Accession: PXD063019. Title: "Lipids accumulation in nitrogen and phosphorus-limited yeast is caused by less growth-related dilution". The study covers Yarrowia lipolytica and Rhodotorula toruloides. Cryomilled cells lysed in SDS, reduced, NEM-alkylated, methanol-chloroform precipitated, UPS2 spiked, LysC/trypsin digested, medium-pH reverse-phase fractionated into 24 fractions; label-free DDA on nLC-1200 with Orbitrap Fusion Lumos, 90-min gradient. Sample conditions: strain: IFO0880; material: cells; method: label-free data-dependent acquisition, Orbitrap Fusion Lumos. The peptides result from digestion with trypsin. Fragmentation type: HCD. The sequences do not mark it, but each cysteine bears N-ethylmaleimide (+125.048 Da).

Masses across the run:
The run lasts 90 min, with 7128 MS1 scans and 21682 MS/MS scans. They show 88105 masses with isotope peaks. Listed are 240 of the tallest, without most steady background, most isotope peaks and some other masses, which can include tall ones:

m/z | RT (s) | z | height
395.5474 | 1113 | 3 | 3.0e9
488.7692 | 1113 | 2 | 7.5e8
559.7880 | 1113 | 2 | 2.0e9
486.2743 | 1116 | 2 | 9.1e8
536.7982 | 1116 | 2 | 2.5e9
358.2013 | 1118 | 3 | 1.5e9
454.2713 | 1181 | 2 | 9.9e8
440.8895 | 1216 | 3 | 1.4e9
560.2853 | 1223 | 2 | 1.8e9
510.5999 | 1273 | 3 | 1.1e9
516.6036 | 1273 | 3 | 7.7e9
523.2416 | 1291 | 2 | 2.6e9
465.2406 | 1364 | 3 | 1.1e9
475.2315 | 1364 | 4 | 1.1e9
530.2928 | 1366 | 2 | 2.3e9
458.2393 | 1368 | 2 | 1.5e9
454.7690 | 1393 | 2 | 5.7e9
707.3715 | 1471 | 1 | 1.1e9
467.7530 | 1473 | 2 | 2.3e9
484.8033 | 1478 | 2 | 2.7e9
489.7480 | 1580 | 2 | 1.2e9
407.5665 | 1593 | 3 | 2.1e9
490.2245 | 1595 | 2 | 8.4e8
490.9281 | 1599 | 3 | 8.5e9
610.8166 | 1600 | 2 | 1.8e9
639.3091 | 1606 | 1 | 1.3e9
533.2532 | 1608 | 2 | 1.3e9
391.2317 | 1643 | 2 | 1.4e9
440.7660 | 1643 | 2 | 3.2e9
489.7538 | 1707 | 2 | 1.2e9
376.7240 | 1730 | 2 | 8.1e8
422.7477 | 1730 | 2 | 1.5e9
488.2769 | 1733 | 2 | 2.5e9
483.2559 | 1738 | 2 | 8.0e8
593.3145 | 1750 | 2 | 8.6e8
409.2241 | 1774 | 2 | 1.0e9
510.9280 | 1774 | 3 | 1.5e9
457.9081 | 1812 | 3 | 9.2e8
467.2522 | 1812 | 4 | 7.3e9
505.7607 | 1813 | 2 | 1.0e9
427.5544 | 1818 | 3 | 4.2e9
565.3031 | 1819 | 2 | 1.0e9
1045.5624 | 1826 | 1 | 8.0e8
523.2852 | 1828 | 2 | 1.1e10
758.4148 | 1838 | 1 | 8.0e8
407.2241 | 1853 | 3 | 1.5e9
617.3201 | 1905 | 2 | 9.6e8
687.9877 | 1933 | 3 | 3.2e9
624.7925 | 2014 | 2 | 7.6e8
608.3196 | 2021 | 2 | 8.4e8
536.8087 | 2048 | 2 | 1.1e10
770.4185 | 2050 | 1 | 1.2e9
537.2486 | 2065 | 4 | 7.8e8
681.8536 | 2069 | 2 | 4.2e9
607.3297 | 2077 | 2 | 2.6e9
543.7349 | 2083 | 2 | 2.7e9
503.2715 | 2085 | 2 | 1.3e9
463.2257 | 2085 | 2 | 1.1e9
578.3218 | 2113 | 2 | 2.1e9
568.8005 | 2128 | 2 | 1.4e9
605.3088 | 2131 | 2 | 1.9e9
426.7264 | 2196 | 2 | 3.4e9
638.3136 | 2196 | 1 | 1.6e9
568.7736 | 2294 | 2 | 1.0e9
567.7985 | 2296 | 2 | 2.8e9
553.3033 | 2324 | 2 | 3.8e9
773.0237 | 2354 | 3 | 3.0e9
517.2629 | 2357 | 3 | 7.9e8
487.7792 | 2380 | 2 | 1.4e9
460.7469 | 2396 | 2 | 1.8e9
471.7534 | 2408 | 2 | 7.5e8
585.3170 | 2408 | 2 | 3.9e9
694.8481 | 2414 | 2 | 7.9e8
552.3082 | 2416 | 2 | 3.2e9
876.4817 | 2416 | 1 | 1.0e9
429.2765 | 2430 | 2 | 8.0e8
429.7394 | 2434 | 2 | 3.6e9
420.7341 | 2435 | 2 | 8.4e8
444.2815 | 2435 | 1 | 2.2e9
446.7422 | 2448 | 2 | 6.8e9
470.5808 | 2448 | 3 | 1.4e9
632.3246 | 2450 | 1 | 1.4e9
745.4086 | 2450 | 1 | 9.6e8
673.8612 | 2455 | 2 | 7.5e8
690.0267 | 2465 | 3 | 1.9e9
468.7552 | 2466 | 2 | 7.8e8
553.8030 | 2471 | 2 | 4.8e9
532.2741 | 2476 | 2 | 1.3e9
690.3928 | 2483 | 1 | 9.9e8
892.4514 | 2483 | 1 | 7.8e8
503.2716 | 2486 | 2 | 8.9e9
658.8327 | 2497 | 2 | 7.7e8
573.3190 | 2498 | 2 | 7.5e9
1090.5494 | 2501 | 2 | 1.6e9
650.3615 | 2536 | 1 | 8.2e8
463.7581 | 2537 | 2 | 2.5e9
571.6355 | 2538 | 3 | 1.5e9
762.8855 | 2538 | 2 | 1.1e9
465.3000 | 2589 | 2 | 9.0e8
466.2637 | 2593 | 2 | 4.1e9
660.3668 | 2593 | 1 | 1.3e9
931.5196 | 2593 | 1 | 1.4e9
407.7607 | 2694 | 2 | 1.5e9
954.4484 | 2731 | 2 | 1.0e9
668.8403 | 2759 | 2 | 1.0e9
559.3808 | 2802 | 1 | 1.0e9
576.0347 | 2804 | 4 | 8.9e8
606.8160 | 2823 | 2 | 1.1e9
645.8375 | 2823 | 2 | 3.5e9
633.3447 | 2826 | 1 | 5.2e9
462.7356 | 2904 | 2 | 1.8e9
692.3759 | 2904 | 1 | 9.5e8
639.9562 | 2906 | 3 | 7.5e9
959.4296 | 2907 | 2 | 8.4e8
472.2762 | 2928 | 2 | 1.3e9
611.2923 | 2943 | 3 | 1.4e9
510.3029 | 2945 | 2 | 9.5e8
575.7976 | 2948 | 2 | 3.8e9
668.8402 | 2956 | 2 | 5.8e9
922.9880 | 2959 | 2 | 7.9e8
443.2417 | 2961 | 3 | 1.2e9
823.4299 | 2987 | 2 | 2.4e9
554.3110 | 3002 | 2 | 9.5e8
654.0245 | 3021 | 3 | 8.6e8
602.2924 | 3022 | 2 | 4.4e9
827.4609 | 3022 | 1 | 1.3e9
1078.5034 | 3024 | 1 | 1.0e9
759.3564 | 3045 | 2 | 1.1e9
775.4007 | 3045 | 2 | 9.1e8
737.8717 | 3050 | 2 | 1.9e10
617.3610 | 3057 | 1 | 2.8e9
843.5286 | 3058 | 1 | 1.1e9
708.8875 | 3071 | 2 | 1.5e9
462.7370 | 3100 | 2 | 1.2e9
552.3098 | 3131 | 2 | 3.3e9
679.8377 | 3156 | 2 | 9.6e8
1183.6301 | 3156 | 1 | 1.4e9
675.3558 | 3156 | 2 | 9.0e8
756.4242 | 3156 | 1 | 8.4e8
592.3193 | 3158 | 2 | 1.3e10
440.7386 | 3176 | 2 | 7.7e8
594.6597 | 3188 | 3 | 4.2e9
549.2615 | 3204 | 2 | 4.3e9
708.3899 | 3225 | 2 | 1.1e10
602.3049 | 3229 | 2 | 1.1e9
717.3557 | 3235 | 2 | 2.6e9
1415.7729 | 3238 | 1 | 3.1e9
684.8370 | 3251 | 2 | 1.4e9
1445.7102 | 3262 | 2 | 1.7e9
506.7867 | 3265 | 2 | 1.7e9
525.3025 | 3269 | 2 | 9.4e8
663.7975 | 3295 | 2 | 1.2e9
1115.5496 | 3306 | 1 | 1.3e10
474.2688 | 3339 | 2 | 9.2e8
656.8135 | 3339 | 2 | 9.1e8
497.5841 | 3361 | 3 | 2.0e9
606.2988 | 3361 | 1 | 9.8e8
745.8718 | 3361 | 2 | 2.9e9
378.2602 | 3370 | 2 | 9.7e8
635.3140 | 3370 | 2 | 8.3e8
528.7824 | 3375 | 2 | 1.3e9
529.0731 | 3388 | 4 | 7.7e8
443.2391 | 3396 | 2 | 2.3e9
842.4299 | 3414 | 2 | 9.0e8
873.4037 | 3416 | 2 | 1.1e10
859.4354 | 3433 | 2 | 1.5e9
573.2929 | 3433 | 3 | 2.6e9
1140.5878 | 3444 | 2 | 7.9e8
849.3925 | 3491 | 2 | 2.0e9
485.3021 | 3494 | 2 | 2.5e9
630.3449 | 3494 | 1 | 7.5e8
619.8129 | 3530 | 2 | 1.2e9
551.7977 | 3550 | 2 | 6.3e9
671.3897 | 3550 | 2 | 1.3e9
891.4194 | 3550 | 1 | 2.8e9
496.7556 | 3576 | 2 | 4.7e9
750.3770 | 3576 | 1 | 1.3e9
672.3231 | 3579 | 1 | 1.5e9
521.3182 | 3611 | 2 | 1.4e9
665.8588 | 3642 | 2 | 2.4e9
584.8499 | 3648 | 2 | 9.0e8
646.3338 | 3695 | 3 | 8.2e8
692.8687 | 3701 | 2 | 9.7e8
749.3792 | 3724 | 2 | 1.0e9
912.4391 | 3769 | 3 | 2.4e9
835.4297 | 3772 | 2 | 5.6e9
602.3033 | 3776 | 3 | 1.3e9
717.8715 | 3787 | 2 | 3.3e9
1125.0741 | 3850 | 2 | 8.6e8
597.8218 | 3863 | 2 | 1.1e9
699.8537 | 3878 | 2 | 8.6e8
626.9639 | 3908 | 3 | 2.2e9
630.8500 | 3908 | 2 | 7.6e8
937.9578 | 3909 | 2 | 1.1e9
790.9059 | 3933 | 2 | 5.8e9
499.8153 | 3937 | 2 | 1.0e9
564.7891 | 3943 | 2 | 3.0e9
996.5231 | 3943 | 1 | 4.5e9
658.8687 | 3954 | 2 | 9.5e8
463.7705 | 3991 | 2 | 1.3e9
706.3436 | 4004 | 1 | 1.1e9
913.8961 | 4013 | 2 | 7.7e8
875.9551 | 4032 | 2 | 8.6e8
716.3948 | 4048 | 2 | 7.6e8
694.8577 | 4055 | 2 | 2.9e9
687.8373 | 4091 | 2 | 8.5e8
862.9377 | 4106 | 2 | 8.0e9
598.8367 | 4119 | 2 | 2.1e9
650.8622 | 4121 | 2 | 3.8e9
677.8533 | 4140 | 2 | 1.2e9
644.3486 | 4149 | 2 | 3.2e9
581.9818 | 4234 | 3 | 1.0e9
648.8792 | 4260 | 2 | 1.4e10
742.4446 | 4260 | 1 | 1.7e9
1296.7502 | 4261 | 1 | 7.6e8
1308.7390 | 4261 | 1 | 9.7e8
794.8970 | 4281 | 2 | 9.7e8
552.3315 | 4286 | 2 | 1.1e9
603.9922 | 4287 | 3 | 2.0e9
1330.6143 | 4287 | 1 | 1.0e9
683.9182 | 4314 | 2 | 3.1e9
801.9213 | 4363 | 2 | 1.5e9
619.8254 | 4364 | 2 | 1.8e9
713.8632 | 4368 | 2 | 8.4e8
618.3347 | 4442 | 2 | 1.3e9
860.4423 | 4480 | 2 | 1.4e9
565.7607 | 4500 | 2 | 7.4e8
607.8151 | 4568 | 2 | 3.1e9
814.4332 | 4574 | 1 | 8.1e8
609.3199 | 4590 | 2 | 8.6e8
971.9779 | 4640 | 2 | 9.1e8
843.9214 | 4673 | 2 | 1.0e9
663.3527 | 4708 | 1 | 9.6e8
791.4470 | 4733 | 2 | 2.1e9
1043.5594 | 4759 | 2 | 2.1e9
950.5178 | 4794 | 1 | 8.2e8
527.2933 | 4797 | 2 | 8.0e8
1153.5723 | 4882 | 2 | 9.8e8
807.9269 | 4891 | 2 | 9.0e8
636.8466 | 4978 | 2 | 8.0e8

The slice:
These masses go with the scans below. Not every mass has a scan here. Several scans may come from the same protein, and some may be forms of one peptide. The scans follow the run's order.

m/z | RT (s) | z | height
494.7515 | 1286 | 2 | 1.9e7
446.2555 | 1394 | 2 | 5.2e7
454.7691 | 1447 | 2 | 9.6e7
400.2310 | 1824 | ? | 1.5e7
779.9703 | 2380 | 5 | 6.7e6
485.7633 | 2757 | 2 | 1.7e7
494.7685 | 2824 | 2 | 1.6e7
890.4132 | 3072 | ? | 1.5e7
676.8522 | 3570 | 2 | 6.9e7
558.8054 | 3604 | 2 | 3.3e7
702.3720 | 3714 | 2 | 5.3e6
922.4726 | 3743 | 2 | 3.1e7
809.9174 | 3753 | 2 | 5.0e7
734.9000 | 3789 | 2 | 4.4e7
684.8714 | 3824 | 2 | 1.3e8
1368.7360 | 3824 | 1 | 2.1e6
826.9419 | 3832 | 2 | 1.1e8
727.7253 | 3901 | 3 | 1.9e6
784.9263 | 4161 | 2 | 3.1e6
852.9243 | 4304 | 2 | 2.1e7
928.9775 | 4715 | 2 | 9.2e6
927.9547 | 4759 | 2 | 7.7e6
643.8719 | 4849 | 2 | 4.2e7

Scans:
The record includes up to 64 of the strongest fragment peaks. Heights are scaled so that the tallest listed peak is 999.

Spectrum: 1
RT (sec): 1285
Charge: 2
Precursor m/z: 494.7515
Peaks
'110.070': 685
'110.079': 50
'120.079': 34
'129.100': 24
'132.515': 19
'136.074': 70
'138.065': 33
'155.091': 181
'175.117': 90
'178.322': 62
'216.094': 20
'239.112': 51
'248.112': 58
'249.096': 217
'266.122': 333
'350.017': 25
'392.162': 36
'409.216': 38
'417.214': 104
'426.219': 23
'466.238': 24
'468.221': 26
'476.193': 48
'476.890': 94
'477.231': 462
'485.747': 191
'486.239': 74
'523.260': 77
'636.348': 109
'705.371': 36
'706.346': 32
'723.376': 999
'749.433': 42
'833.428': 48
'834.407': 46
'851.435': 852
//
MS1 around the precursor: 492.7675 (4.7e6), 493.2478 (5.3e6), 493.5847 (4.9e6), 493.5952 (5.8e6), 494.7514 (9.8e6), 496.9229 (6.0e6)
Best candidate: HQSLNSFR
Probability: 0.99
Protein: BY PROTMAP: gi|472587919|gb|EMS25415.1| high-glucose-regulated protein 8 [Rhodosporidium toruloides NP11] gi|647401579|emb|CDR47920.1| RHTO0S15e03664g1_1 [Rhodosporidium toruloides] (FGENESH: predicted gene_7.387, A0A0K3CLQ6)
Peaks accounted for: 723.376 = y6; 851.435 = y7; 110.070 = immonium H; 266.122 = b2; 249.096 = b2-NH3; 485.747 = prec-H2O++; 636.348 = y5; 417.214 = y7-H2O++; 175.117 = y1; 523.260 = y4; 486.239 = prec-NH3++; 248.112 = b2-H2O; 833.428 = y7-H2O; 834.407 = y7-NH3; 409.216 = y3; 705.371 = y6-H2O; 120.079 = immonium F; 706.346 = y6-NH3; 466.238 = b4; 426.219 = y7++

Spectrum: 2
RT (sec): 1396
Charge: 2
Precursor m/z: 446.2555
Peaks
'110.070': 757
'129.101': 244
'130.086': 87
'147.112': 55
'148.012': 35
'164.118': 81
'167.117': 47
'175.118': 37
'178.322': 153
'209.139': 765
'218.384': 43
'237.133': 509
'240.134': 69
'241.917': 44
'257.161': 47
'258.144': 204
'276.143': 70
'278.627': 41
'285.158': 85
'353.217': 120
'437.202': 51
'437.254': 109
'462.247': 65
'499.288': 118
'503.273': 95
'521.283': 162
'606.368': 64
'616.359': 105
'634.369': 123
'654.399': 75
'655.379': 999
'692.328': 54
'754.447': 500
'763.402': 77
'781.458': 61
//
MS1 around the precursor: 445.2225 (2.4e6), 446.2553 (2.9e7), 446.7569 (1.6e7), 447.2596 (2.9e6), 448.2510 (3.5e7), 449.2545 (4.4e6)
Best candidate: HVGVGALQ(-nh3)K
Probability: 0.90
Protein: BY PROTMAP: gi|472581449|gb|EMS19183.1| 40S ribosomal protein s19 [Rhodosporidium toruloides NP11] gi|647397100|emb|CDR39868.1| RHTO0S04e11188g1_1 [Rhodosporidium toruloides] (FGENESH: predicted gene_8.452, A0A0K3CNI1)
Peaks accounted for: 655.379 = y7; 209.139 = a2; 110.070 = immonium H; 237.133 = b2; 754.447 = y8; 129.101 = y1-H2O; 258.144 = y2; 521.283 = b6; 634.369 = b7; 353.217 = y3-H2O; 499.288 = y5; 437.254 = prec-H2O++; 616.359 = b7-H2O; 503.273 = b6-H2O; 130.086 = y1-NH3; 285.158 = GVGA internal; 276.143 = b3-H2O; 240.134 = y2-H2O; 606.368 = a7; 147.112 = y1

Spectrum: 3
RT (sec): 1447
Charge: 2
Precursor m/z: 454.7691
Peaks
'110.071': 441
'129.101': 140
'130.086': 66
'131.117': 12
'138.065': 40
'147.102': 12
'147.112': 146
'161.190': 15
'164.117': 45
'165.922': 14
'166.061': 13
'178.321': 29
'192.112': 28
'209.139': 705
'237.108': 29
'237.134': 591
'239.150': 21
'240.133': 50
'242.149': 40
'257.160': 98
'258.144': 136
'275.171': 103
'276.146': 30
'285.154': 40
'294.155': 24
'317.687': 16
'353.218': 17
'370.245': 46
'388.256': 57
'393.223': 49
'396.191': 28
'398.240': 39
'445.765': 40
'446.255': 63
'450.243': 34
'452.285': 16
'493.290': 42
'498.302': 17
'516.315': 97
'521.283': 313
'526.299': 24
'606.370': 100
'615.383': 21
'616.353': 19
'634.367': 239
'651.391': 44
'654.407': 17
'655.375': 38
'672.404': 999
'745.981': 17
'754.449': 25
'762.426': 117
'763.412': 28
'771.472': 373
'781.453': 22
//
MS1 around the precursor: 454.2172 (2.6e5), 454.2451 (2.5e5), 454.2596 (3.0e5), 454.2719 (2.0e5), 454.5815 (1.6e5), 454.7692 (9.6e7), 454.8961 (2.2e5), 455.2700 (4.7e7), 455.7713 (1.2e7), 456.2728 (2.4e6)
Against scan 2, this peptide measures about 17.03 Da heavier. Recurring here: scan 2's b2, b6, b7 and y1. Moved by the same mass: scan 2's y2 to 275.171, y5 to 516.315, y7 to 672.404, y8 to 771.472.
Best candidate: HVGVGALQK
Probability: 0.99
Protein: BY PROTMAP: gi|472581449|gb|EMS19183.1| 40S ribosomal protein s19 [Rhodosporidium toruloides NP11] gi|647397100|emb|CDR39868.1| RHTO0S04e11188g1_1 [Rhodosporidium toruloides] (FGENESH: predicted gene_8.452, A0A0K3CNI1)
Peaks accounted for: 672.404 = y7; 209.139 = a2; 237.134 = b2; 110.071 = immonium H; 771.472 = y8; 521.283 = b6; 634.367 = b7; 147.112 = y1; 129.101 = y1-H2O; 258.144 = y2-NH3; 762.426 = b8; 275.171 = y2; 606.370 = a7; 257.160 = y2-H2O; 516.315 = y5; 130.086 = y1-NH3; 446.255 = prec-NH3++; 388.256 = y3; 393.223 = b4; 370.245 = y3-H2O; 493.290 = a6; 445.765 = prec-H2O++; 242.149 = LQ internal; 285.154 = GVGA internal; 655.375 = y7-NH3; 450.243 = b5; 276.146 = b3-H2O; 754.449 = y8-NH3; 294.155 = b3; 615.383 = y6; 616.353 = b7-H2O; 317.687 = b7++

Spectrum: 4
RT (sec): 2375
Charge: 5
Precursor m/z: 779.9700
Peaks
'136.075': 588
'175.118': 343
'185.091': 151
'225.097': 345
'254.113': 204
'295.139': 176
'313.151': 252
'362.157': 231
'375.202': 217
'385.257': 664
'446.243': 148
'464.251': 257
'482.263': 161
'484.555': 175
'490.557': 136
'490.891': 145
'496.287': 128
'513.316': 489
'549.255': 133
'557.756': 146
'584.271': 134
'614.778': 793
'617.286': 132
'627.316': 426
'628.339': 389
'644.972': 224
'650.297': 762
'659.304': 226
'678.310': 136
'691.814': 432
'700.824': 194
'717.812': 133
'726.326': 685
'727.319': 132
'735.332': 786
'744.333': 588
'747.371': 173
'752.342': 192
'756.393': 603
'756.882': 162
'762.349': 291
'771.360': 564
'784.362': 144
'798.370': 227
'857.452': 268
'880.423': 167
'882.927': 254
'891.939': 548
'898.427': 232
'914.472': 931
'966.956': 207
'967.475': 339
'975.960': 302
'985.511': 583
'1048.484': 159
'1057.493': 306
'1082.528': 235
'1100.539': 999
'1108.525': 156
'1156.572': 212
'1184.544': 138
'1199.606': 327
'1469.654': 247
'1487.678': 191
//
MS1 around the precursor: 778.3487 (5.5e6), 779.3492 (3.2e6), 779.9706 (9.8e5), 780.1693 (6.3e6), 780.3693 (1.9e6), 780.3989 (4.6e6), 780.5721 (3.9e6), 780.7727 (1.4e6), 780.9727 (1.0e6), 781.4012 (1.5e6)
Best candidate: SHHPHSSVSSANATSPPPTAYPSSPSQVDAGTQDQPLR
Probability: 0.99
Protein: BY PROTMAP: gi|472587919|gb|EMS25415.1| high-glucose-regulated protein 8 [Rhodosporidium toruloides NP11] gi|647401579|emb|CDR47920.1| RHTO0S15e03664g1_1 [Rhodosporidium toruloides] (FGENESH: predicted gene_7.387, A0A0K3CLQ6)
Peaks accounted for: 1100.539 = y10; 914.472 = y8; 614.778 = b12++; 735.332 = b15-H2O++; 650.297 = b13++; 385.257 = y3; 136.075 = immonium Y; 744.333 = b15++; 985.511 = y9; 891.939 = y17++; 513.316 = y4; 691.814 = b14-H2O++; 627.316 = PPPTAY internal; 628.339 = y5; 225.097 = b2; 175.118 = y1; 1199.606 = y11; 1057.493 = b21++; 975.960 = b20++; 857.452 = y7; 464.251 = PPPTA internal; 882.927 = y17-H2O++; 313.151 = PSQ internal; 1469.654 = b15-H2O; 1082.528 = y10-H2O; 362.157 = b3; 1156.572 = y22++; 966.956 = b20-H2O++; 700.824 = b14++; 1487.678 = b15; 295.139 = PSQ-H2O internal; 747.371 = y14-H2O++; 1048.484 = b21-H2O++; 185.091 = SP internal; 557.756 = b11++; 1184.544 = b24-NH3++; 584.271 = PSSPSQ internal; 496.287 = y4-NH3

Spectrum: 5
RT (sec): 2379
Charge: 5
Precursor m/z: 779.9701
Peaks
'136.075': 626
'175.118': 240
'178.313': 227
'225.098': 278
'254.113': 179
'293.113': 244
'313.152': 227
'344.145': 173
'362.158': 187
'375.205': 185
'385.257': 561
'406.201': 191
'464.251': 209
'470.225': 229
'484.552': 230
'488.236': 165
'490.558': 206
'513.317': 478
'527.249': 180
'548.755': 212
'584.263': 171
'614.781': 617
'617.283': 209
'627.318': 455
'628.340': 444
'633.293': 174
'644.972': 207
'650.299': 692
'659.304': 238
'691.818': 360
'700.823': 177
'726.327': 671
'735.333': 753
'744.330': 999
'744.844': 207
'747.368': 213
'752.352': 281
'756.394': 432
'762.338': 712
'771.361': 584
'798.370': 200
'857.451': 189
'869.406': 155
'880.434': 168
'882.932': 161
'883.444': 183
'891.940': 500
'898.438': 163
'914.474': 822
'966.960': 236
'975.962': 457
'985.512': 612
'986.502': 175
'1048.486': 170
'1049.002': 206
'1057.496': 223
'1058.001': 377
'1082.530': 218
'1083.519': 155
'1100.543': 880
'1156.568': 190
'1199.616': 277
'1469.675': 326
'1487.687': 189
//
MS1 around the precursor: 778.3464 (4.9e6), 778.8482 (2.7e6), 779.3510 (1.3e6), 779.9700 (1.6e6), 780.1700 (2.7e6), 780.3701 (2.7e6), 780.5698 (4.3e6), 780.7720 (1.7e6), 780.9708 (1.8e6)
Same precursor as scan 4 and at about the same time. The peaks in common include that scan's y5, y7, y8, y9, y10, y11, y17++ and y22++.
Best candidate: SHHPHSSVSSANATSPPPTAYPSSPSQVDAGTQDQPLR
Probability: 0.99
Protein: BY PROTMAP: gi|472587919|gb|EMS25415.1| high-glucose-regulated protein 8 [Rhodosporidium toruloides NP11] gi|647401579|emb|CDR47920.1| RHTO0S15e03664g1_1 [Rhodosporidium toruloides] (FGENESH: predicted gene_7.387, A0A0K3CLQ6)
Peaks accounted for: 744.330 = b15++; 1100.543 = y10; 914.474 = y8; 735.333 = b15-H2O++; 650.299 = b13++; 136.075 = immonium Y; 614.781 = b12++; 985.512 = y9; 385.257 = y3; 891.940 = y17++; 513.317 = y4; 975.962 = b20++; 627.318 = PPPTAY internal; 628.340 = y5; 1058.001 = b21++ 13C; 691.818 = b14-H2O++; 1469.675 = b15-H2O; 225.098 = b2; 1199.616 = y11; 175.118 = y1; 966.960 = b20-H2O++; 313.152 = PSQ internal; 1057.496 = b21++; 1082.530 = y10-H2O; 747.368 = y14-H2O++; 548.755 = b11-H2O++; 464.251 = PPPTA internal; 1156.568 = y22++; 1487.687 = b15; 857.451 = y7; 362.158 = b3; 527.249 = PSQVD internal; 700.823 = b14++; 344.145 = b3-H2O; 1048.486 = b21-H2O++; 882.932 = y17-H2O++; 1083.519 = y10-NH3; 869.406 = b8

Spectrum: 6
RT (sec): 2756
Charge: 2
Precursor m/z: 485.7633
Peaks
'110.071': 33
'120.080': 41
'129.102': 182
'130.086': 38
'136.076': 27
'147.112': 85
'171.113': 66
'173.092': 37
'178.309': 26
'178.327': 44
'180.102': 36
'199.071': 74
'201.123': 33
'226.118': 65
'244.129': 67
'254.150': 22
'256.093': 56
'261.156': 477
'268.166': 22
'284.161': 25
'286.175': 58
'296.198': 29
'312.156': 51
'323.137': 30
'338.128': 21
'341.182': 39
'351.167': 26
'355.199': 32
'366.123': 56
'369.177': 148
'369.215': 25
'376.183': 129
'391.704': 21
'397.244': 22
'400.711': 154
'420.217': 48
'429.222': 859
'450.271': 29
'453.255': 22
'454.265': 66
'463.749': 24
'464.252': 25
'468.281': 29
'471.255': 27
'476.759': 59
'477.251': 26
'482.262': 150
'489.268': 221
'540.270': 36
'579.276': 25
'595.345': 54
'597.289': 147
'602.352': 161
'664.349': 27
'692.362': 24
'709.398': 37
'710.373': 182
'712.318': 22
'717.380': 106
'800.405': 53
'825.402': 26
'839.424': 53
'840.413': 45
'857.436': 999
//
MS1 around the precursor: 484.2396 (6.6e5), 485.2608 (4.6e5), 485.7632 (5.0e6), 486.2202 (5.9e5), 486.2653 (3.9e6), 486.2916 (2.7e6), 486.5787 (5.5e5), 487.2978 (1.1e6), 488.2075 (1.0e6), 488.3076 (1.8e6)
Best candidate: IGT(-h2o)DILDNK
Probability: 0.90
Protein: (2E,6E)-farnesyl diphosphate synthase (FGENESH: predicted gene_3.177, A0A0K3CBF5)
Peaks accounted for: 857.436 = y8; 429.222 = y8++; 261.156 = y2; 489.268 = y4; 129.102 = y1-H2O; 710.373 = b7; 602.352 = y5; 400.711 = y7++; 482.262 = b5; 369.177 = b4; 376.183 = y3; 717.380 = y6; 147.112 = y1; 199.071 = T(-h2o)D internal; 244.129 = y2-NH3; 171.113 = b2; 454.265 = a5; 476.759 = prec-H2O++; 256.093 = GT(-h2o)D internal; 595.345 = b6; 839.424 = y8-H2O; 312.156 = T(-h2o)DI internal; 420.217 = y8-H2O++; 840.413 = y8-NH3; 341.182 = a4; 130.086 = y1-NH3; 471.255 = y4-H2O; 351.167 = b4-H2O; 477.251 = prec-NH3++; 464.252 = b5-H2O; 692.362 = b7-H2O; 254.150 = b3; 391.704 = y7-H2O++

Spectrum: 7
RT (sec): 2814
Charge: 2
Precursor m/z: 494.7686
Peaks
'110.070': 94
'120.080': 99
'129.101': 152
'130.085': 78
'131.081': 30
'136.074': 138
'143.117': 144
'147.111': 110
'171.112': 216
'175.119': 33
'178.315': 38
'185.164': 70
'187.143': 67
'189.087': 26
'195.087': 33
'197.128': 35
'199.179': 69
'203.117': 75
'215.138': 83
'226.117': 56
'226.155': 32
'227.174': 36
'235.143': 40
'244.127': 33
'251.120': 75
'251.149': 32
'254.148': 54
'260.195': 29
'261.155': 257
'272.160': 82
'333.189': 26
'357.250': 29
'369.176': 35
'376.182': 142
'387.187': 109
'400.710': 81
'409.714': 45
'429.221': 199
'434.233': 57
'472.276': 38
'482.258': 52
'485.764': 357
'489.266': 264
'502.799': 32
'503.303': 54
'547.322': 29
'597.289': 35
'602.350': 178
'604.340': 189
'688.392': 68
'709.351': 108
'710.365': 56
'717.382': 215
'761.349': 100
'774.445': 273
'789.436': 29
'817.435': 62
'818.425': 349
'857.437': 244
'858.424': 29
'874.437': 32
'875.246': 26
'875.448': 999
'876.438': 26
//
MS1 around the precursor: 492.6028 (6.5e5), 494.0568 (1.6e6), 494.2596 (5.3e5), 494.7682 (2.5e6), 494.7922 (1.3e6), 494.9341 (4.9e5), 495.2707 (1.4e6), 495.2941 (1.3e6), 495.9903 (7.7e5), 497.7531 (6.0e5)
Relative to scan 6, the neutral mass is about 18.01 Da heavier. The peaks in common include scan 6's b2, y1, y2, y3, y4, y5 and y6. Shifted by that mass, divided by the ion's charge: scan 6's b3 to 272.160, b4 to 387.187, y7++ to 409.714, y8 to 875.448.
Best candidate: IGTDILDNK
Probability: 0.99
Protein: (2E,6E)-farnesyl diphosphate synthase (FGENESH: predicted gene_3.177, A0A0K3CBF5)
Peaks accounted for: 875.448 = y8; 485.764 = prec-H2O++; 818.425 = y7; 489.266 = y4; 261.155 = y2; 857.437 = y8-H2O; 171.112 = b2; 717.382 = y6; 429.221 = y8-H2O++; 602.350 = y5; 129.101 = y1-H2O; 143.117 = a2; 376.182 = y3; 147.111 = y1; 387.187 = b4; 272.160 = b3; 400.710 = y7-H2O++; 130.085 = y1-NH3; 199.179 = IL-CO internal; 710.365 = b7-H2O; 254.148 = b3-H2O; 482.258 = b5-H2O; 409.714 = y7++; 227.174 = IL internal; 369.176 = b4-H2O; 244.127 = y2-NH3; 858.424 = y8-NH3

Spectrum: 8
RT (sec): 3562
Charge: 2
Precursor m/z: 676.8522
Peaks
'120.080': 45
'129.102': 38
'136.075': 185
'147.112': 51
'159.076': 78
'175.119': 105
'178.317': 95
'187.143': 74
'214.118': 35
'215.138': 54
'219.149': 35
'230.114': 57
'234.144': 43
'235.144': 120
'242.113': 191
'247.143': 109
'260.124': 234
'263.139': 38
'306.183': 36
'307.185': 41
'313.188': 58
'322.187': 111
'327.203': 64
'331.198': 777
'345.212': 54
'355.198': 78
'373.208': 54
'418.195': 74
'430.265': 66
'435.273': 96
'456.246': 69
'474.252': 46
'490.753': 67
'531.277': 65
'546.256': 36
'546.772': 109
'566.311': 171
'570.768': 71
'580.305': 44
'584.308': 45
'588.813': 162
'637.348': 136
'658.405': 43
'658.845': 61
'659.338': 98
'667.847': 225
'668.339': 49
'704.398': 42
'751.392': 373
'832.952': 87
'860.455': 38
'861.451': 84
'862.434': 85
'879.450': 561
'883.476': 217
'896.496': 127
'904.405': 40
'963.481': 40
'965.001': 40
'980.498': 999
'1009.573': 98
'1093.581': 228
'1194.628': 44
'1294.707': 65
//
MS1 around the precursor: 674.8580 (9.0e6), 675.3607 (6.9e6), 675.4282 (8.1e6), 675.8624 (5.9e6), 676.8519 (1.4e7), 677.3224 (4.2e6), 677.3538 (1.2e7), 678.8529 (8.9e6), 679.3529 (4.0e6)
Best candidate: TGTLTQNAMLFR
Probability: 0.99
Protein: Phospholipid-transporting ATPase (AAT19DRAFT_15426, A0A2T0A784)
Peaks accounted for: 980.498 = y8; 879.450 = y7; 751.392 = y6; 260.124 = b3; 1093.581 = y9; 667.847 = prec-H2O++; 242.113 = b3-H2O; 566.311 = y4; 588.813 = y10-H2O++; 637.348 = y5; 322.187 = y2; 175.119 = y1; 435.273 = y3; 355.198 = b4-H2O; 159.076 = b2; 187.143 = TL-CO internal; 456.246 = b5-H2O; 490.753 = y8++; 230.114 = TQ internal; 215.138 = TL internal; 373.208 = b4; 345.212 = a4; 668.339 = prec-NH3++; 474.252 = b5; 584.308 = b6-H2O; 120.080 = immonium F; 1194.628 = y10

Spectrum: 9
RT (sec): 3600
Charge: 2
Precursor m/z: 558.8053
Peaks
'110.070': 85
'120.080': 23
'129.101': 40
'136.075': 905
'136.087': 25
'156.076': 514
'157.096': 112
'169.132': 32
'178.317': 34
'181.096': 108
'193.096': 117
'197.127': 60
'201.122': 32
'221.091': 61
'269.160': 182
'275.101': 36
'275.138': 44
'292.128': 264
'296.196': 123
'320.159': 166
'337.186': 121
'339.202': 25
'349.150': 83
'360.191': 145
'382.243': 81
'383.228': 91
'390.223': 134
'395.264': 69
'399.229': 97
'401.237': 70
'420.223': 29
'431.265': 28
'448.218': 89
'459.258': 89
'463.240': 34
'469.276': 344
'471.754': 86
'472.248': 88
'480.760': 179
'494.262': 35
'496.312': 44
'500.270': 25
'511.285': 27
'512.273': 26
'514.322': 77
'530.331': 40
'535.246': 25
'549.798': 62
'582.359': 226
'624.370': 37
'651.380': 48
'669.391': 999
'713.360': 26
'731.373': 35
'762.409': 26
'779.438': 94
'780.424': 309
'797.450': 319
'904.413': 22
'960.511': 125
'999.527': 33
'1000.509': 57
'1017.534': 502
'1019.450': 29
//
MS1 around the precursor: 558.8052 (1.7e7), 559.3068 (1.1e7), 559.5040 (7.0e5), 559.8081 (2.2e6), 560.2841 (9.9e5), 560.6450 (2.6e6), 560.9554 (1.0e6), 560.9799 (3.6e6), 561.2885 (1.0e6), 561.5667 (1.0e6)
Best candidate: VGYQSLSLIH
Probability: 0.99
Protein: Obg-like ATPase homolog (FGENESH: predicted gene_8.157, A0A0K3CMQ5)
Peaks accounted for: 669.391 = y6; 136.075 = immonium Y; 156.076 = y1; 1017.534 = y9; 469.276 = y4; 797.450 = y7; 780.424 = y7-NH3; 292.128 = YQ internal; 582.359 = y5; 269.160 = y2; 480.760 = y8++; 320.159 = b3; 390.223 = y7-H2O++; 960.511 = y8; 193.096 = GY-CO internal; 157.096 = b2; 399.229 = y7++; 779.438 = y7-H2O; 448.218 = b4; 472.248 = y8-NH3++; 471.754 = y8-H2O++; 110.070 = immonium H; 349.150 = GYQ internal; 382.243 = y3; 401.237 = SLSL internal; 549.798 = prec-H2O++; 221.091 = GY internal; 1000.509 = y9-NH3; 651.380 = y6-H2O; 129.101 = a2; 999.527 = y9-H2O; 201.122 = SL internal; 420.223 = a4; 535.246 = b5; 500.270 = y9-H2O++

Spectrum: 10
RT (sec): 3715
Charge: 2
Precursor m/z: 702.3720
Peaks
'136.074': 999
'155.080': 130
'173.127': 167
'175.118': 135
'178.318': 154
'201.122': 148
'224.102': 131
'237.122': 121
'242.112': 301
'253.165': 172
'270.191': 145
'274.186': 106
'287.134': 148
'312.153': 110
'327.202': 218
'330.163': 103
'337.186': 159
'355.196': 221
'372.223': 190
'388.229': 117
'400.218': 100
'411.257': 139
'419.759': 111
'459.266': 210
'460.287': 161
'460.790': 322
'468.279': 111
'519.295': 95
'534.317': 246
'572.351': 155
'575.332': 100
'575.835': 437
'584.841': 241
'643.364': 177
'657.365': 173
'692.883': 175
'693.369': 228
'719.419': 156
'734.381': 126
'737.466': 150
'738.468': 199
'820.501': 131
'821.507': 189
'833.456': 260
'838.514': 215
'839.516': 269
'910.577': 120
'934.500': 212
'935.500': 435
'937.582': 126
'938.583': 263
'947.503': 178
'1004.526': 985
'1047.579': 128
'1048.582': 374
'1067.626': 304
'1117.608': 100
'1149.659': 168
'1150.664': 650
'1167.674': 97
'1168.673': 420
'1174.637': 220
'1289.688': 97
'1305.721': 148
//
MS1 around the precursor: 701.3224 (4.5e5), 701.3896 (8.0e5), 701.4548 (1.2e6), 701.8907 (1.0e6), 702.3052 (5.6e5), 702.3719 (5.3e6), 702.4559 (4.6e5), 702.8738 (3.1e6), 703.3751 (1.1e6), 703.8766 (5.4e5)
Best candidate: TGAGLGNNFLANVR
Probability: 0.99
Protein: Obg-like ATPase homolog (FGENESH: predicted gene_8.157, A0A0K3CMQ5)
Peaks accounted for: 1004.526 = y9; 833.456 = y7; 693.369 = prec-H2O++; 1174.637 = y11; 459.266 = y4; 372.223 = a5; 947.503 = y8; 719.419 = y6; 572.351 = y5; 287.134 = b4; 175.118 = y1; 388.229 = y3; 274.186 = y2; 400.218 = b5; 1117.608 = y10

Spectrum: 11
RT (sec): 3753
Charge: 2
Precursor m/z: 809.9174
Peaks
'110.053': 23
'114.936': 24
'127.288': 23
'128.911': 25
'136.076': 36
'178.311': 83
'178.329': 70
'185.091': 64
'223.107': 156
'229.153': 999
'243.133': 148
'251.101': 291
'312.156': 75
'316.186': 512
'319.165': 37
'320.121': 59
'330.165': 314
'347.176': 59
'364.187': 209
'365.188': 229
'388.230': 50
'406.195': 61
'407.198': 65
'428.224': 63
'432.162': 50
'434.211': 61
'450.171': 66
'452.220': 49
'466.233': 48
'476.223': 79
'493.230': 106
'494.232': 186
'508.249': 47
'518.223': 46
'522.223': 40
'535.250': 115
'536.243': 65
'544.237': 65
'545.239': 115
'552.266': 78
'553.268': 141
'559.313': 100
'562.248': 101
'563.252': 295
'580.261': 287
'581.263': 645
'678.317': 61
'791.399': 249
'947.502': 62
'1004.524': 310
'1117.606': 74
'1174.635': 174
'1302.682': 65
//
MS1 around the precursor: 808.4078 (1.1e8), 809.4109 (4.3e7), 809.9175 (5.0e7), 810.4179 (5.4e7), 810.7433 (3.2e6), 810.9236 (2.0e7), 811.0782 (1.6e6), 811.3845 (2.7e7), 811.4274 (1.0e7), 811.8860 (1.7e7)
Relative to scan 10, the neutral mass is about 215.09 Da heavier. Recurring here: scan 10's y3, y8, y9, y10 and y11.
Best candidate: GASTGAGLGNNFLANVR
Probability: 0.90
Protein: Obg-like ATPase homolog (FGENESH: predicted gene_8.157, A0A0K3CMQ5)
Peaks accounted for: 1004.524 = y9; 1174.635 = y11; 559.313 = y10++; 1117.606 = y10; 1302.682 = y13; 947.502 = y8; 388.230 = y3

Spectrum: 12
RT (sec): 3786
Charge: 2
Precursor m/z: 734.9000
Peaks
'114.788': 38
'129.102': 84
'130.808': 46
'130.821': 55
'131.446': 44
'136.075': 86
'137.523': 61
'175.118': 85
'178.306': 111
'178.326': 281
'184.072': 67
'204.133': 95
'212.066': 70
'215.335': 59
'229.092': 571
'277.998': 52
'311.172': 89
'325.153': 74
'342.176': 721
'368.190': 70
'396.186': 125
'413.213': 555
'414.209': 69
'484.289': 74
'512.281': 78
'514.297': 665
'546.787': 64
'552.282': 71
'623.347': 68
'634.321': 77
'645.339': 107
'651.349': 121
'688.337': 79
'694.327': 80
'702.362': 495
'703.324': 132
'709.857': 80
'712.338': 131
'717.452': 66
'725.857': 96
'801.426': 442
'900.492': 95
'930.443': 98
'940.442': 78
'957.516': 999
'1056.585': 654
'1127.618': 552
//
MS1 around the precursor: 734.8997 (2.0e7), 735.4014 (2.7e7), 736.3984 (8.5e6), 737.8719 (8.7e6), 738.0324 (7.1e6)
Best candidate: NNLAVGVVGMPNVGK
Probability: 0.99
Protein: Obg-like ATPase homolog (FGENESH: predicted gene_8.157, A0A0K3CMQ5)
Peaks accounted for: 957.516 = y10; 342.176 = b3; 514.297 = y5; 1056.585 = y11; 229.092 = b2; 413.213 = b4; 1127.618 = y12; 702.362 = y7; 801.426 = y8; 396.186 = b4-NH3; 651.349 = b7-NH3; 645.339 = y6; 204.133 = y2; 900.492 = y9; 311.172 = PNV internal; 129.102 = y1-H2O; 512.281 = b5; 484.289 = a5; 325.153 = b3-NH3; 368.190 = PNVG internal; 212.066 = b2-NH3

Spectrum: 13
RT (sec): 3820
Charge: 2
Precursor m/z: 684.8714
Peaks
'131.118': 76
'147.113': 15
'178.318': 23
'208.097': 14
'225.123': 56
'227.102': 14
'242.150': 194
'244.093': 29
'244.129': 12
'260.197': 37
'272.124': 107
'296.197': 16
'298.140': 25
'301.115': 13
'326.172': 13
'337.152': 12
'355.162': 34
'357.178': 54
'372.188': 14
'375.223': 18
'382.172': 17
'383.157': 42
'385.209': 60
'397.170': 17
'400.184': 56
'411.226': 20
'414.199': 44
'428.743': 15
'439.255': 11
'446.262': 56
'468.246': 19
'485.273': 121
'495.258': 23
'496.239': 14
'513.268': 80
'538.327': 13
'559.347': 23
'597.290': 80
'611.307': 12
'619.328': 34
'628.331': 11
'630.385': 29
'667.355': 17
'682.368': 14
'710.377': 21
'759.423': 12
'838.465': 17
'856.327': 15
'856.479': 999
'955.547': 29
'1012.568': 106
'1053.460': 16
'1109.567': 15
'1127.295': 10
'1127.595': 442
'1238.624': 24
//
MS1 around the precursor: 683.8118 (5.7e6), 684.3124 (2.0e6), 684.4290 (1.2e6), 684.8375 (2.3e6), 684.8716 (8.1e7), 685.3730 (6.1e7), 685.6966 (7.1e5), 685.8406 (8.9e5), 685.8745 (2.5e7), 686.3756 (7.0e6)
Best candidate: LQDGVPEAIADLK
Probability: 0.99
Protein: Phospholipid-transporting ATPase (AAT19DRAFT_15426, A0A2T0A784)
Peaks accounted for: 856.479 = y8; 1127.595 = y11; 242.150 = b2; 485.273 = a5; 272.124 = DGV internal; 1012.568 = y10; 513.268 = b5; 597.290 = PEAIAD internal; 385.209 = EAIA internal; 446.262 = y4; 400.184 = QDGV internal; 225.123 = b2-NH3; 357.178 = b3; 414.199 = b4; 260.197 = y2; 619.328 = y12-H2O++; 955.547 = y9; 630.385 = y6; 244.093 = QD internal; 298.140 = PEA internal; 1238.624 = y12-NH3; 559.347 = y5; 495.258 = b5-H2O; 411.226 = PEAI internal; 375.223 = y3; 397.170 = b4-NH3; 838.465 = y8-H2O; 428.743 = y8++; 147.113 = y1; 227.102 = PE internal; 496.239 = b5-NH3; 326.172 = VPE internal; 301.115 = QDG internal; 759.423 = y7; 628.331 = y12++

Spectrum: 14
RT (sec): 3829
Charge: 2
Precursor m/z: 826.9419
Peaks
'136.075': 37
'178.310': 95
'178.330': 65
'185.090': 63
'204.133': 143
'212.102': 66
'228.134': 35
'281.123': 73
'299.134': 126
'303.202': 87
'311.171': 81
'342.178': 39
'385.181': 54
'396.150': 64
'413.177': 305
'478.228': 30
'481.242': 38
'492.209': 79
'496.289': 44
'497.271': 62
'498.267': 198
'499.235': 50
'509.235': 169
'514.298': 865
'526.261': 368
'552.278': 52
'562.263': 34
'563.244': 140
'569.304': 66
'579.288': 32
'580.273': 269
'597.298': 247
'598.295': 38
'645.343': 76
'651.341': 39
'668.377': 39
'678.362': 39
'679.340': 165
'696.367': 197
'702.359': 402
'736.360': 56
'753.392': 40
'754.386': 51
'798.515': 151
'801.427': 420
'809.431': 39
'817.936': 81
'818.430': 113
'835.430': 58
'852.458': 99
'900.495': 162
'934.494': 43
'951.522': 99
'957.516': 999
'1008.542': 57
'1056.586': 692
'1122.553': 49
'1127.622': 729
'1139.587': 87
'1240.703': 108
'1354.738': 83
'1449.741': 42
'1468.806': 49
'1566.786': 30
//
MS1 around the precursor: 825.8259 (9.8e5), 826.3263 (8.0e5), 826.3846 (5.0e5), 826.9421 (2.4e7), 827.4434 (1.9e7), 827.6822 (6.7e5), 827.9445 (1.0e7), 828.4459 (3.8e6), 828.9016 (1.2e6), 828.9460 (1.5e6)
Against scan 12, the neutral mass is about 184.08 Da heavier. Recurring here: that scan's y5, y6, y7, y8, y9, y10, y11 and y12. Shifted by that mass: that scan's b2 to 413.177 (b4 here), b3 to 526.261 (b5 here), b4 to 597.298 (b6 here), b5 to 696.367 (b7 here).
Best candidate: PSNNLAVGVVGMPNVGK
Probability: 0.99
Protein: Obg-like ATPase homolog (FGENESH: predicted gene_8.157, A0A0K3CMQ5)
Peaks accounted for: 957.516 = y10; 514.298 = y5; 1127.622 = y12; 1056.586 = y11; 801.427 = y8; 702.359 = y7; 526.261 = b5; 413.177 = b4; 580.273 = b6-NH3; 597.298 = b6; 498.267 = a5; 696.367 = b7; 509.235 = b5-NH3; 679.340 = b7-NH3; 900.495 = y9; 204.133 = y2; 299.134 = b3; 818.430 = prec-NH3++; 1240.703 = y13; 852.458 = b9; 951.522 = b10; 303.202 = y3; 1139.587 = b12; 1354.738 = y14; 817.936 = prec-H2O++; 311.171 = PNV internal; 645.343 = y6; 281.123 = b3-H2O; 212.102 = PN internal; 569.304 = a6; 396.150 = b4-NH3; 185.090 = b2; 497.271 = y5-NH3; 835.430 = b9-NH3; 1008.542 = b11; 736.360 = b8-NH3; 385.181 = a4; 1122.553 = b12-NH3; 934.494 = b10-NH3; 1449.741 = b15; 753.392 = b8; 678.362 = b7-H2O; 342.178 = NNL internal; 228.134 = NL internal; 579.288 = b6-H2O

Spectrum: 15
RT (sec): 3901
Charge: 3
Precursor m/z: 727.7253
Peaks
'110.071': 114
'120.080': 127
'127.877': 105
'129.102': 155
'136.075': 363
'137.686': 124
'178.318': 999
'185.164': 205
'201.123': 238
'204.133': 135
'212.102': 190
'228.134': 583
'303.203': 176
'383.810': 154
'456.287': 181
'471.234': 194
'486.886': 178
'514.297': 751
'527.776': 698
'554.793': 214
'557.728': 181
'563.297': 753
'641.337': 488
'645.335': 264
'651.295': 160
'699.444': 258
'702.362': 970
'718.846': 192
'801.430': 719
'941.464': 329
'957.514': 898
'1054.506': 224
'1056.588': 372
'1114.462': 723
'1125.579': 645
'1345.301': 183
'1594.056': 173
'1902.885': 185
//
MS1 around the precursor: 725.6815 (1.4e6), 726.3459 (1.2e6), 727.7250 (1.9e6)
Against scan 14, this peptide measures about 528.28 Da heavier. Recurring here: that scan's y2, y3, y5, y6, y7, y8, y10 and y11. Moved by the same mass: that scan's b4 to 941.464 (b9 here), b6 to 1125.579 (b11 here).
Best candidate: AMLGRPSNNLAVGVVGMPNVGK
Probability: 0.99
Protein: Obg-like ATPase homolog (FGENESH: predicted gene_8.157, A0A0K3CMQ5)
Peaks accounted for: 702.362 = y7; 957.514 = y10; 563.297 = b11++; 514.297 = y5; 801.430 = y8; 527.776 = b10++; 1125.579 = b11; 228.134 = NL internal; 641.337 = b13++; 1056.588 = y11; 941.464 = b9; 645.335 = y6; 471.234 = b9++; 212.102 = PN internal; 303.203 = y3; 129.102 = y1-H2O; 204.133 = y2

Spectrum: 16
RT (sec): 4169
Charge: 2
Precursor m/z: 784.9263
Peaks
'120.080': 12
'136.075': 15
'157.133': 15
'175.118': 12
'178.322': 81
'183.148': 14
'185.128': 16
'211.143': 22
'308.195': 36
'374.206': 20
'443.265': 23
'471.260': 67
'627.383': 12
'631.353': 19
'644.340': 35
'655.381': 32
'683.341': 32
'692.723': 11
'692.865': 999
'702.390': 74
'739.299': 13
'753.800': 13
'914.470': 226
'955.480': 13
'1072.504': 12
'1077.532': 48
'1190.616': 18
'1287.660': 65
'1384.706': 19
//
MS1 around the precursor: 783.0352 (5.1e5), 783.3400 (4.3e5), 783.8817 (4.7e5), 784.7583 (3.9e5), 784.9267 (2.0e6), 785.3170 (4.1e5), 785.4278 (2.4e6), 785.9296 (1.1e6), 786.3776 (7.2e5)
Best candidate: ALPPLYPDAPPVYR
Probability: 0.99
Protein: BY PROTMAP: gi|472583262|gb|EMS20905.1| deoxyribonuclease V [Rhodosporidium toruloides NP11] gi|647401821|emb|CDR48176.1| RHTO0S16e02872g1_1 [Rhodosporidium toruloides] (FGENESH: predicted gene_2.212, A0A0K3C967)
Peaks accounted for: 692.865 = y12++; 914.470 = y8; 702.390 = y6; 471.260 = PPLY internal; 1287.660 = y11; 1077.532 = y9; 308.195 = LPP internal; 644.340 = y11++; 683.341 = PPLYPD internal; 655.381 = b6; 211.143 = LP internal; 374.206 = PLY internal; 631.353 = y5; 1190.616 = y10; 185.128 = b2; 136.075 = immonium Y; 157.133 = a2; 183.148 = LP-CO internal; 627.383 = a6; 175.118 = y1

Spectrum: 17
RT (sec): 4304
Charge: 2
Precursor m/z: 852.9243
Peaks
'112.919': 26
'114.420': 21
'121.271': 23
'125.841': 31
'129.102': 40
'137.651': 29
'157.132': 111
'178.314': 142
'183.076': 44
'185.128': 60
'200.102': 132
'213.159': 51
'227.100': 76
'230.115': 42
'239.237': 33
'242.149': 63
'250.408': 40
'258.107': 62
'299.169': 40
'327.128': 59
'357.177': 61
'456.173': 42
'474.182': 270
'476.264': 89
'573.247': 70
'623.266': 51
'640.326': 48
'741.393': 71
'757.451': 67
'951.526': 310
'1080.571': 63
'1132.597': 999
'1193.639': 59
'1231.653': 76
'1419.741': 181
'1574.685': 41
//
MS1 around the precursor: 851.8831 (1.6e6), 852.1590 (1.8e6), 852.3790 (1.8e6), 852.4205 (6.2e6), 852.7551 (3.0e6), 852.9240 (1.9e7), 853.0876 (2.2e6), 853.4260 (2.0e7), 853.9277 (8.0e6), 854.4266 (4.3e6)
Best candidate: DTQEVPYDAGLEVLR
Probability: 0.60
Protein: BY PROTMAP: gi|472587919|gb|EMS25415.1| high-glucose-regulated protein 8 [Rhodosporidium toruloides NP11] gi|647401579|emb|CDR47920.1| RHTO0S15e03664g1_1 [Rhodosporidium toruloides] (FGENESH: predicted gene_7.387, A0A0K3CLQ6), if the peptide is right
Peaks accounted for: 1132.597 = y10; 474.182 = b4; 1231.653 = y11; 573.247 = b5; 757.451 = y7; 242.149 = AGL internal; 258.107 = QE internal; 357.177 = QEV internal; 327.128 = b3-H2O; 213.159 = VL internal; 456.173 = b4-H2O

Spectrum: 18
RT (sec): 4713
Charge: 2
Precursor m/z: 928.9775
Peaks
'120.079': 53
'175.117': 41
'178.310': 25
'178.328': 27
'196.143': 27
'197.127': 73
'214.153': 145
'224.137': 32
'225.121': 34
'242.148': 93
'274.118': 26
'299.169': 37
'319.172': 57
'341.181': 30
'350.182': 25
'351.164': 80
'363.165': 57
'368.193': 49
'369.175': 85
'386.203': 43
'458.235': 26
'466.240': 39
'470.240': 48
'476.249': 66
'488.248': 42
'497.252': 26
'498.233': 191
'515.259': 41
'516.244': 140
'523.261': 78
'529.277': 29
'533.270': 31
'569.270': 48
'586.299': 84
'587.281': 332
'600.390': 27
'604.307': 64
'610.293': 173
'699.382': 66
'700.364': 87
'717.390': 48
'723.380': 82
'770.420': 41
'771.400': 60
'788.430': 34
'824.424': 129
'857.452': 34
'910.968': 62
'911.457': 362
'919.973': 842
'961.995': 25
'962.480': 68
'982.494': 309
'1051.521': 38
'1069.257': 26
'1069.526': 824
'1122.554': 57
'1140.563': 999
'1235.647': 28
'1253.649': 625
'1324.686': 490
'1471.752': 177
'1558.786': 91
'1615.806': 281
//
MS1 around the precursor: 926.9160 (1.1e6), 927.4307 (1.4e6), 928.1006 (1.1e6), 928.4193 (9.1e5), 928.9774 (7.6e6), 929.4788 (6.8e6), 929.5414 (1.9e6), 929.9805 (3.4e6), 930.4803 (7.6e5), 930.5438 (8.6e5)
Best candidate: QLGSFALASASTISGFGSR
Probability: 0.99
Protein: BY PROTMAP: gi|472587919|gb|EMS25415.1| high-glucose-regulated protein 8 [Rhodosporidium toruloides NP11] gi|647401579|emb|CDR47920.1| RHTO0S15e03664g1_1 [Rhodosporidium toruloides] (FGENESH: predicted gene_7.387, A0A0K3CLQ6)
Peaks accounted for: 1140.563 = y12; 919.973 = prec-H2O++; 1069.526 = y11; 1253.649 = y13; 1324.686 = y14; 911.457 = y9; 587.281 = b6-NH3; 982.494 = y10; 1615.806 = y17; 1471.752 = y15; 610.293 = y6; 214.153 = a2; 516.244 = b5-NH3; 824.424 = y8; 242.148 = b2; 1558.786 = y16; 700.364 = b7-NH3; 369.175 = b4-NH3; 586.299 = b6-H2O; 723.380 = y7; 523.261 = y5; 699.382 = b7-H2O; 604.307 = b6; 771.400 = b8-NH3; 319.172 = y3; 363.165 = GSFA internal; 1122.554 = y12-H2O; 120.079 = immonium F; 368.193 = b4-H2O; 717.390 = b7; 386.203 = b4; 175.117 = y1; 770.420 = b8-H2O; 515.259 = b5-H2O; 466.240 = y4; 1051.521 = y11-H2O; 299.169 = b3; 788.430 = b8; 225.121 = b2-NH3; 857.452 = b9-H2O; 224.137 = b2-H2O; 533.270 = b5; 1235.647 = y13-H2O

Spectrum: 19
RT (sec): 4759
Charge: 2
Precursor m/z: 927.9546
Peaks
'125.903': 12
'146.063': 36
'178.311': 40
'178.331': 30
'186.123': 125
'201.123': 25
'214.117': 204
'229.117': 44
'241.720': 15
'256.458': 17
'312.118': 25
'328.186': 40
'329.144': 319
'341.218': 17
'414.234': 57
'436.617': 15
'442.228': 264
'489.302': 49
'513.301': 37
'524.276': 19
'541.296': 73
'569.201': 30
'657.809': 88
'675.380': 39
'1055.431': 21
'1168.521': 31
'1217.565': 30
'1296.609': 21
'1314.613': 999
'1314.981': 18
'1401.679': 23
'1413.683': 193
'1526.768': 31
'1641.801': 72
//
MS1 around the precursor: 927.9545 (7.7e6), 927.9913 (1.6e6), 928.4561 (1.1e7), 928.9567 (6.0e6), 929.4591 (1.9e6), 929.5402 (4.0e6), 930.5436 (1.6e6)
Best candidate: NVDIVPCNEAWTQLK
Probability: 0.99
Protein: BZIP domain-containing protein (FGENESH: predicted gene_5.307, A0A0K3CI61)
Peaks accounted for: 1314.613 = y10; 329.144 = b3; 442.228 = b4; 214.117 = b2; 1413.683 = y11; 186.123 = a2; 657.809 = y10++; 541.296 = b5; 1641.801 = y13; 414.234 = a4; 489.302 = y4; 229.117 = DI internal; 328.186 = VDI internal; 675.380 = y5; 513.301 = a5; 1526.768 = y12; 569.201 = PCNE internal; 1217.565 = y9; 201.123 = DI-CO internal; 312.118 = b3-NH3; 1296.609 = y10-H2O; 524.276 = b5-NH3

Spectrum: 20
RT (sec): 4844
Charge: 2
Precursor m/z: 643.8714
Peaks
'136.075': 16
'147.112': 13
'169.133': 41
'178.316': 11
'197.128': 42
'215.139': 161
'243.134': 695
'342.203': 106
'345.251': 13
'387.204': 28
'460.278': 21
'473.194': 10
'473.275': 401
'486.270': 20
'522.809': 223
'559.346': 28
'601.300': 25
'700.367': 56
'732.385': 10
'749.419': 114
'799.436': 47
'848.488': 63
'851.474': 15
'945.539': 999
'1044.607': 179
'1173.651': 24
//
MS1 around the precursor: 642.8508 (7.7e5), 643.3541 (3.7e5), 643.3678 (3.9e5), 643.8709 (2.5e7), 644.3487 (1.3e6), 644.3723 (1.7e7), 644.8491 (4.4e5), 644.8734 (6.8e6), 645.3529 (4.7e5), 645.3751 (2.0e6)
Best candidate: LEVPVW(kyn)VDVVK
Probability: 0.90
Protein: BY PROTMAP: gi|472581449|gb|EMS19183.1| 40S ribosomal protein s19 [Rhodosporidium toruloides NP11] gi|647397100|emb|CDR39868.1| RHTO0S04e11188g1_1 [Rhodosporidium toruloides] (FGENESH: predicted gene_8.452, A0A0K3CNI1)
Peaks accounted for: 945.539 = y8; 243.134 = b2; 473.275 = y8++; 522.809 = y9++; 1044.607 = y9; 215.139 = a2; 749.419 = y6; 342.203 = b3; 848.488 = y7; 700.367 = PVW(kyn)VDV internal; 197.128 = VP internal; 169.133 = VP-CO internal; 387.204 = PVW(kyn) internal; 559.346 = y5; 601.300 = PVW(kyn)VD internal; 1173.651 = y10; 460.278 = y4; 486.270 = VPVW(kyn) internal; 147.112 = y1; 345.251 = y3

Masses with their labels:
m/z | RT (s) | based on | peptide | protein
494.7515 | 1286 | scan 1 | HQSLNSFR | BY PROTMAP: gi|472587919|gb|EMS25415.1| high-glucose-regulated protein 8 [Rhodosporidium toruloides NP11] gi|647401579|emb|CDR47920.1| RHTO0S15e03664g1_1 [Rhodosporidium toruloides] (A0A0K3CLQ6)
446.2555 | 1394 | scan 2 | HVGVGALQ(-nh3)K | BY PROTMAP: gi|472581449|gb|EMS19183.1| 40S ribosomal protein s19 [Rhodosporidium toruloides NP11] gi|647397100|emb|CDR39868.1| RHTO0S04e11188g1_1 [Rhodosporidium toruloides] (A0A0K3CNI1)
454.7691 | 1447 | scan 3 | HVGVGALQK | BY PROTMAP: gi|472581449|gb|EMS19183.1| 40S ribosomal protein s19 [Rhodosporidium toruloides NP11] gi|647397100|emb|CDR39868.1| RHTO0S04e11188g1_1 [Rhodosporidium toruloides] (A0A0K3CNI1)
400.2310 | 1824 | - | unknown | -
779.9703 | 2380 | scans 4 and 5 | SHHPHSSVSSANATSPPPTAYPSSPSQVDAGTQDQPLR | BY PROTMAP: gi|472587919|gb|EMS25415.1| high-glucose-regulated protein 8 [Rhodosporidium toruloides NP11] gi|647401579|emb|CDR47920.1| RHTO0S15e03664g1_1 [Rhodosporidium toruloides] (A0A0K3CLQ6)
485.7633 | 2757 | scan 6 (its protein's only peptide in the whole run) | IGT(-h2o)DILDNK | (2E,6E)-farnesyl diphosphate synthase (A0A0K3CBF5) (rests on one peptide)
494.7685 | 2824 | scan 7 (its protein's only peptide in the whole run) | IGTDILDNK | (2E,6E)-farnesyl diphosphate synthase (A0A0K3CBF5) (rests on one peptide)
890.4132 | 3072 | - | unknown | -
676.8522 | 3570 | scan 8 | TGTLTQNAMLFR | Phospholipid-transporting ATPase (A0A2T0A784)
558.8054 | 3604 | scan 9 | VGYQSLSLIH | Obg-like ATPase homolog (A0A0K3CMQ5)
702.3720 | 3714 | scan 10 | TGAGLGNNFLANVR | Obg-like ATPase homolog (A0A0K3CMQ5)
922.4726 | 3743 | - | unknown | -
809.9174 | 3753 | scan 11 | GASTGAGLGNNFLANVR | Obg-like ATPase homolog (A0A0K3CMQ5)
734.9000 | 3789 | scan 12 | NNLAVGVVGMPNVGK | Obg-like ATPase homolog (A0A0K3CMQ5)
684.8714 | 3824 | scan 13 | LQDGVPEAIADLK | Phospholipid-transporting ATPase (A0A2T0A784)
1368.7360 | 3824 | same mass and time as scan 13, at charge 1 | LQDGVPEAIADLK | Phospholipid-transporting ATPase (A0A2T0A784)
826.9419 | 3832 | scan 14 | PSNNLAVGVVGMPNVGK | Obg-like ATPase homolog (A0A0K3CMQ5)
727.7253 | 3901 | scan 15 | AMLGRPSNNLAVGVVGMPNVGK | Obg-like ATPase homolog (A0A0K3CMQ5)
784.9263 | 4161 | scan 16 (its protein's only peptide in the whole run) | ALPPLYPDAPPVYR | BY PROTMAP: gi|472583262|gb|EMS20905.1| deoxyribonuclease V [Rhodosporidium toruloides NP11] gi|647401821|emb|CDR48176.1| RHTO0S16e02872g1_1 [Rhodosporidium toruloides] (A0A0K3C967) (rests on one peptide)
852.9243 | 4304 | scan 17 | DTQEVPYDAGLEVLR (uncertain) | BY PROTMAP: gi|472587919|gb|EMS25415.1| high-glucose-regulated protein 8 [Rhodosporidium toruloides NP11] gi|647401579|emb|CDR47920.1| RHTO0S15e03664g1_1 [Rhodosporidium toruloides] (A0A0K3CLQ6), if the peptide is right
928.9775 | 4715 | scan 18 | QLGSFALASASTISGFGSR | BY PROTMAP: gi|472587919|gb|EMS25415.1| high-glucose-regulated protein 8 [Rhodosporidium toruloides NP11] gi|647401579|emb|CDR47920.1| RHTO0S15e03664g1_1 [Rhodosporidium toruloides] (A0A0K3CLQ6)
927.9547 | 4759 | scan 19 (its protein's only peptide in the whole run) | NVDIVPCNEAWTQLK | BZIP domain-containing protein (A0A0K3CI61) (rests on one peptide)
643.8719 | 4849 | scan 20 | LEVPVW(kyn)VDVVK | BY PROTMAP: gi|472581449|gb|EMS19183.1| 40S ribosomal protein s19 [Rhodosporidium toruloides NP11] gi|647397100|emb|CDR39868.1| RHTO0S04e11188g1_1 [Rhodosporidium toruloides] (A0A0K3CNI1)

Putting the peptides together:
- Scans 1, 4, 5 and 18: 3 peptides of BY PROTMAP: gi|472587919|gb|EMS25415.1| high-glucose-regulated protein 8 [Rhodosporidium toruloides NP11] gi|647401579|emb|CDR47920.1| RHTO0S15e03664g1_1 [Rhodosporidium toruloides] (FGENESH: predicted gene_7.387, A0A0K3CLQ6). These scans cover residues 211-248, 367-374 and 412-430 of its 1146 residues. Scan 17 may belong here too.
- Scans 2, 3 and 20: 2 peptides of BY PROTMAP: gi|472581449|gb|EMS19183.1| 40S ribosomal protein s19 [Rhodosporidium toruloides NP11] gi|647397100|emb|CDR39868.1| RHTO0S04e11188g1_1 [Rhodosporidium toruloides] (FGENESH: predicted gene_8.452, A0A0K3CNI1). These scans cover residues 26-36 and 67-75 of its 148 residues.
- Scans 8 and 13: 2 peptides of Phospholipid-transporting ATPase (AAT19DRAFT_15426, A0A2T0A784). These scans cover residues 674-685 and 964-976 of its 1638 residues.
- Scans 9, 10, 11, 12, 14 and 15: 6 peptides of Obg-like ATPase homolog (FGENESH: predicted gene_8.157, A0A0K3CMQ5). These scans cover residues 12-33, 98-114 and 304-313 of its 395 residues.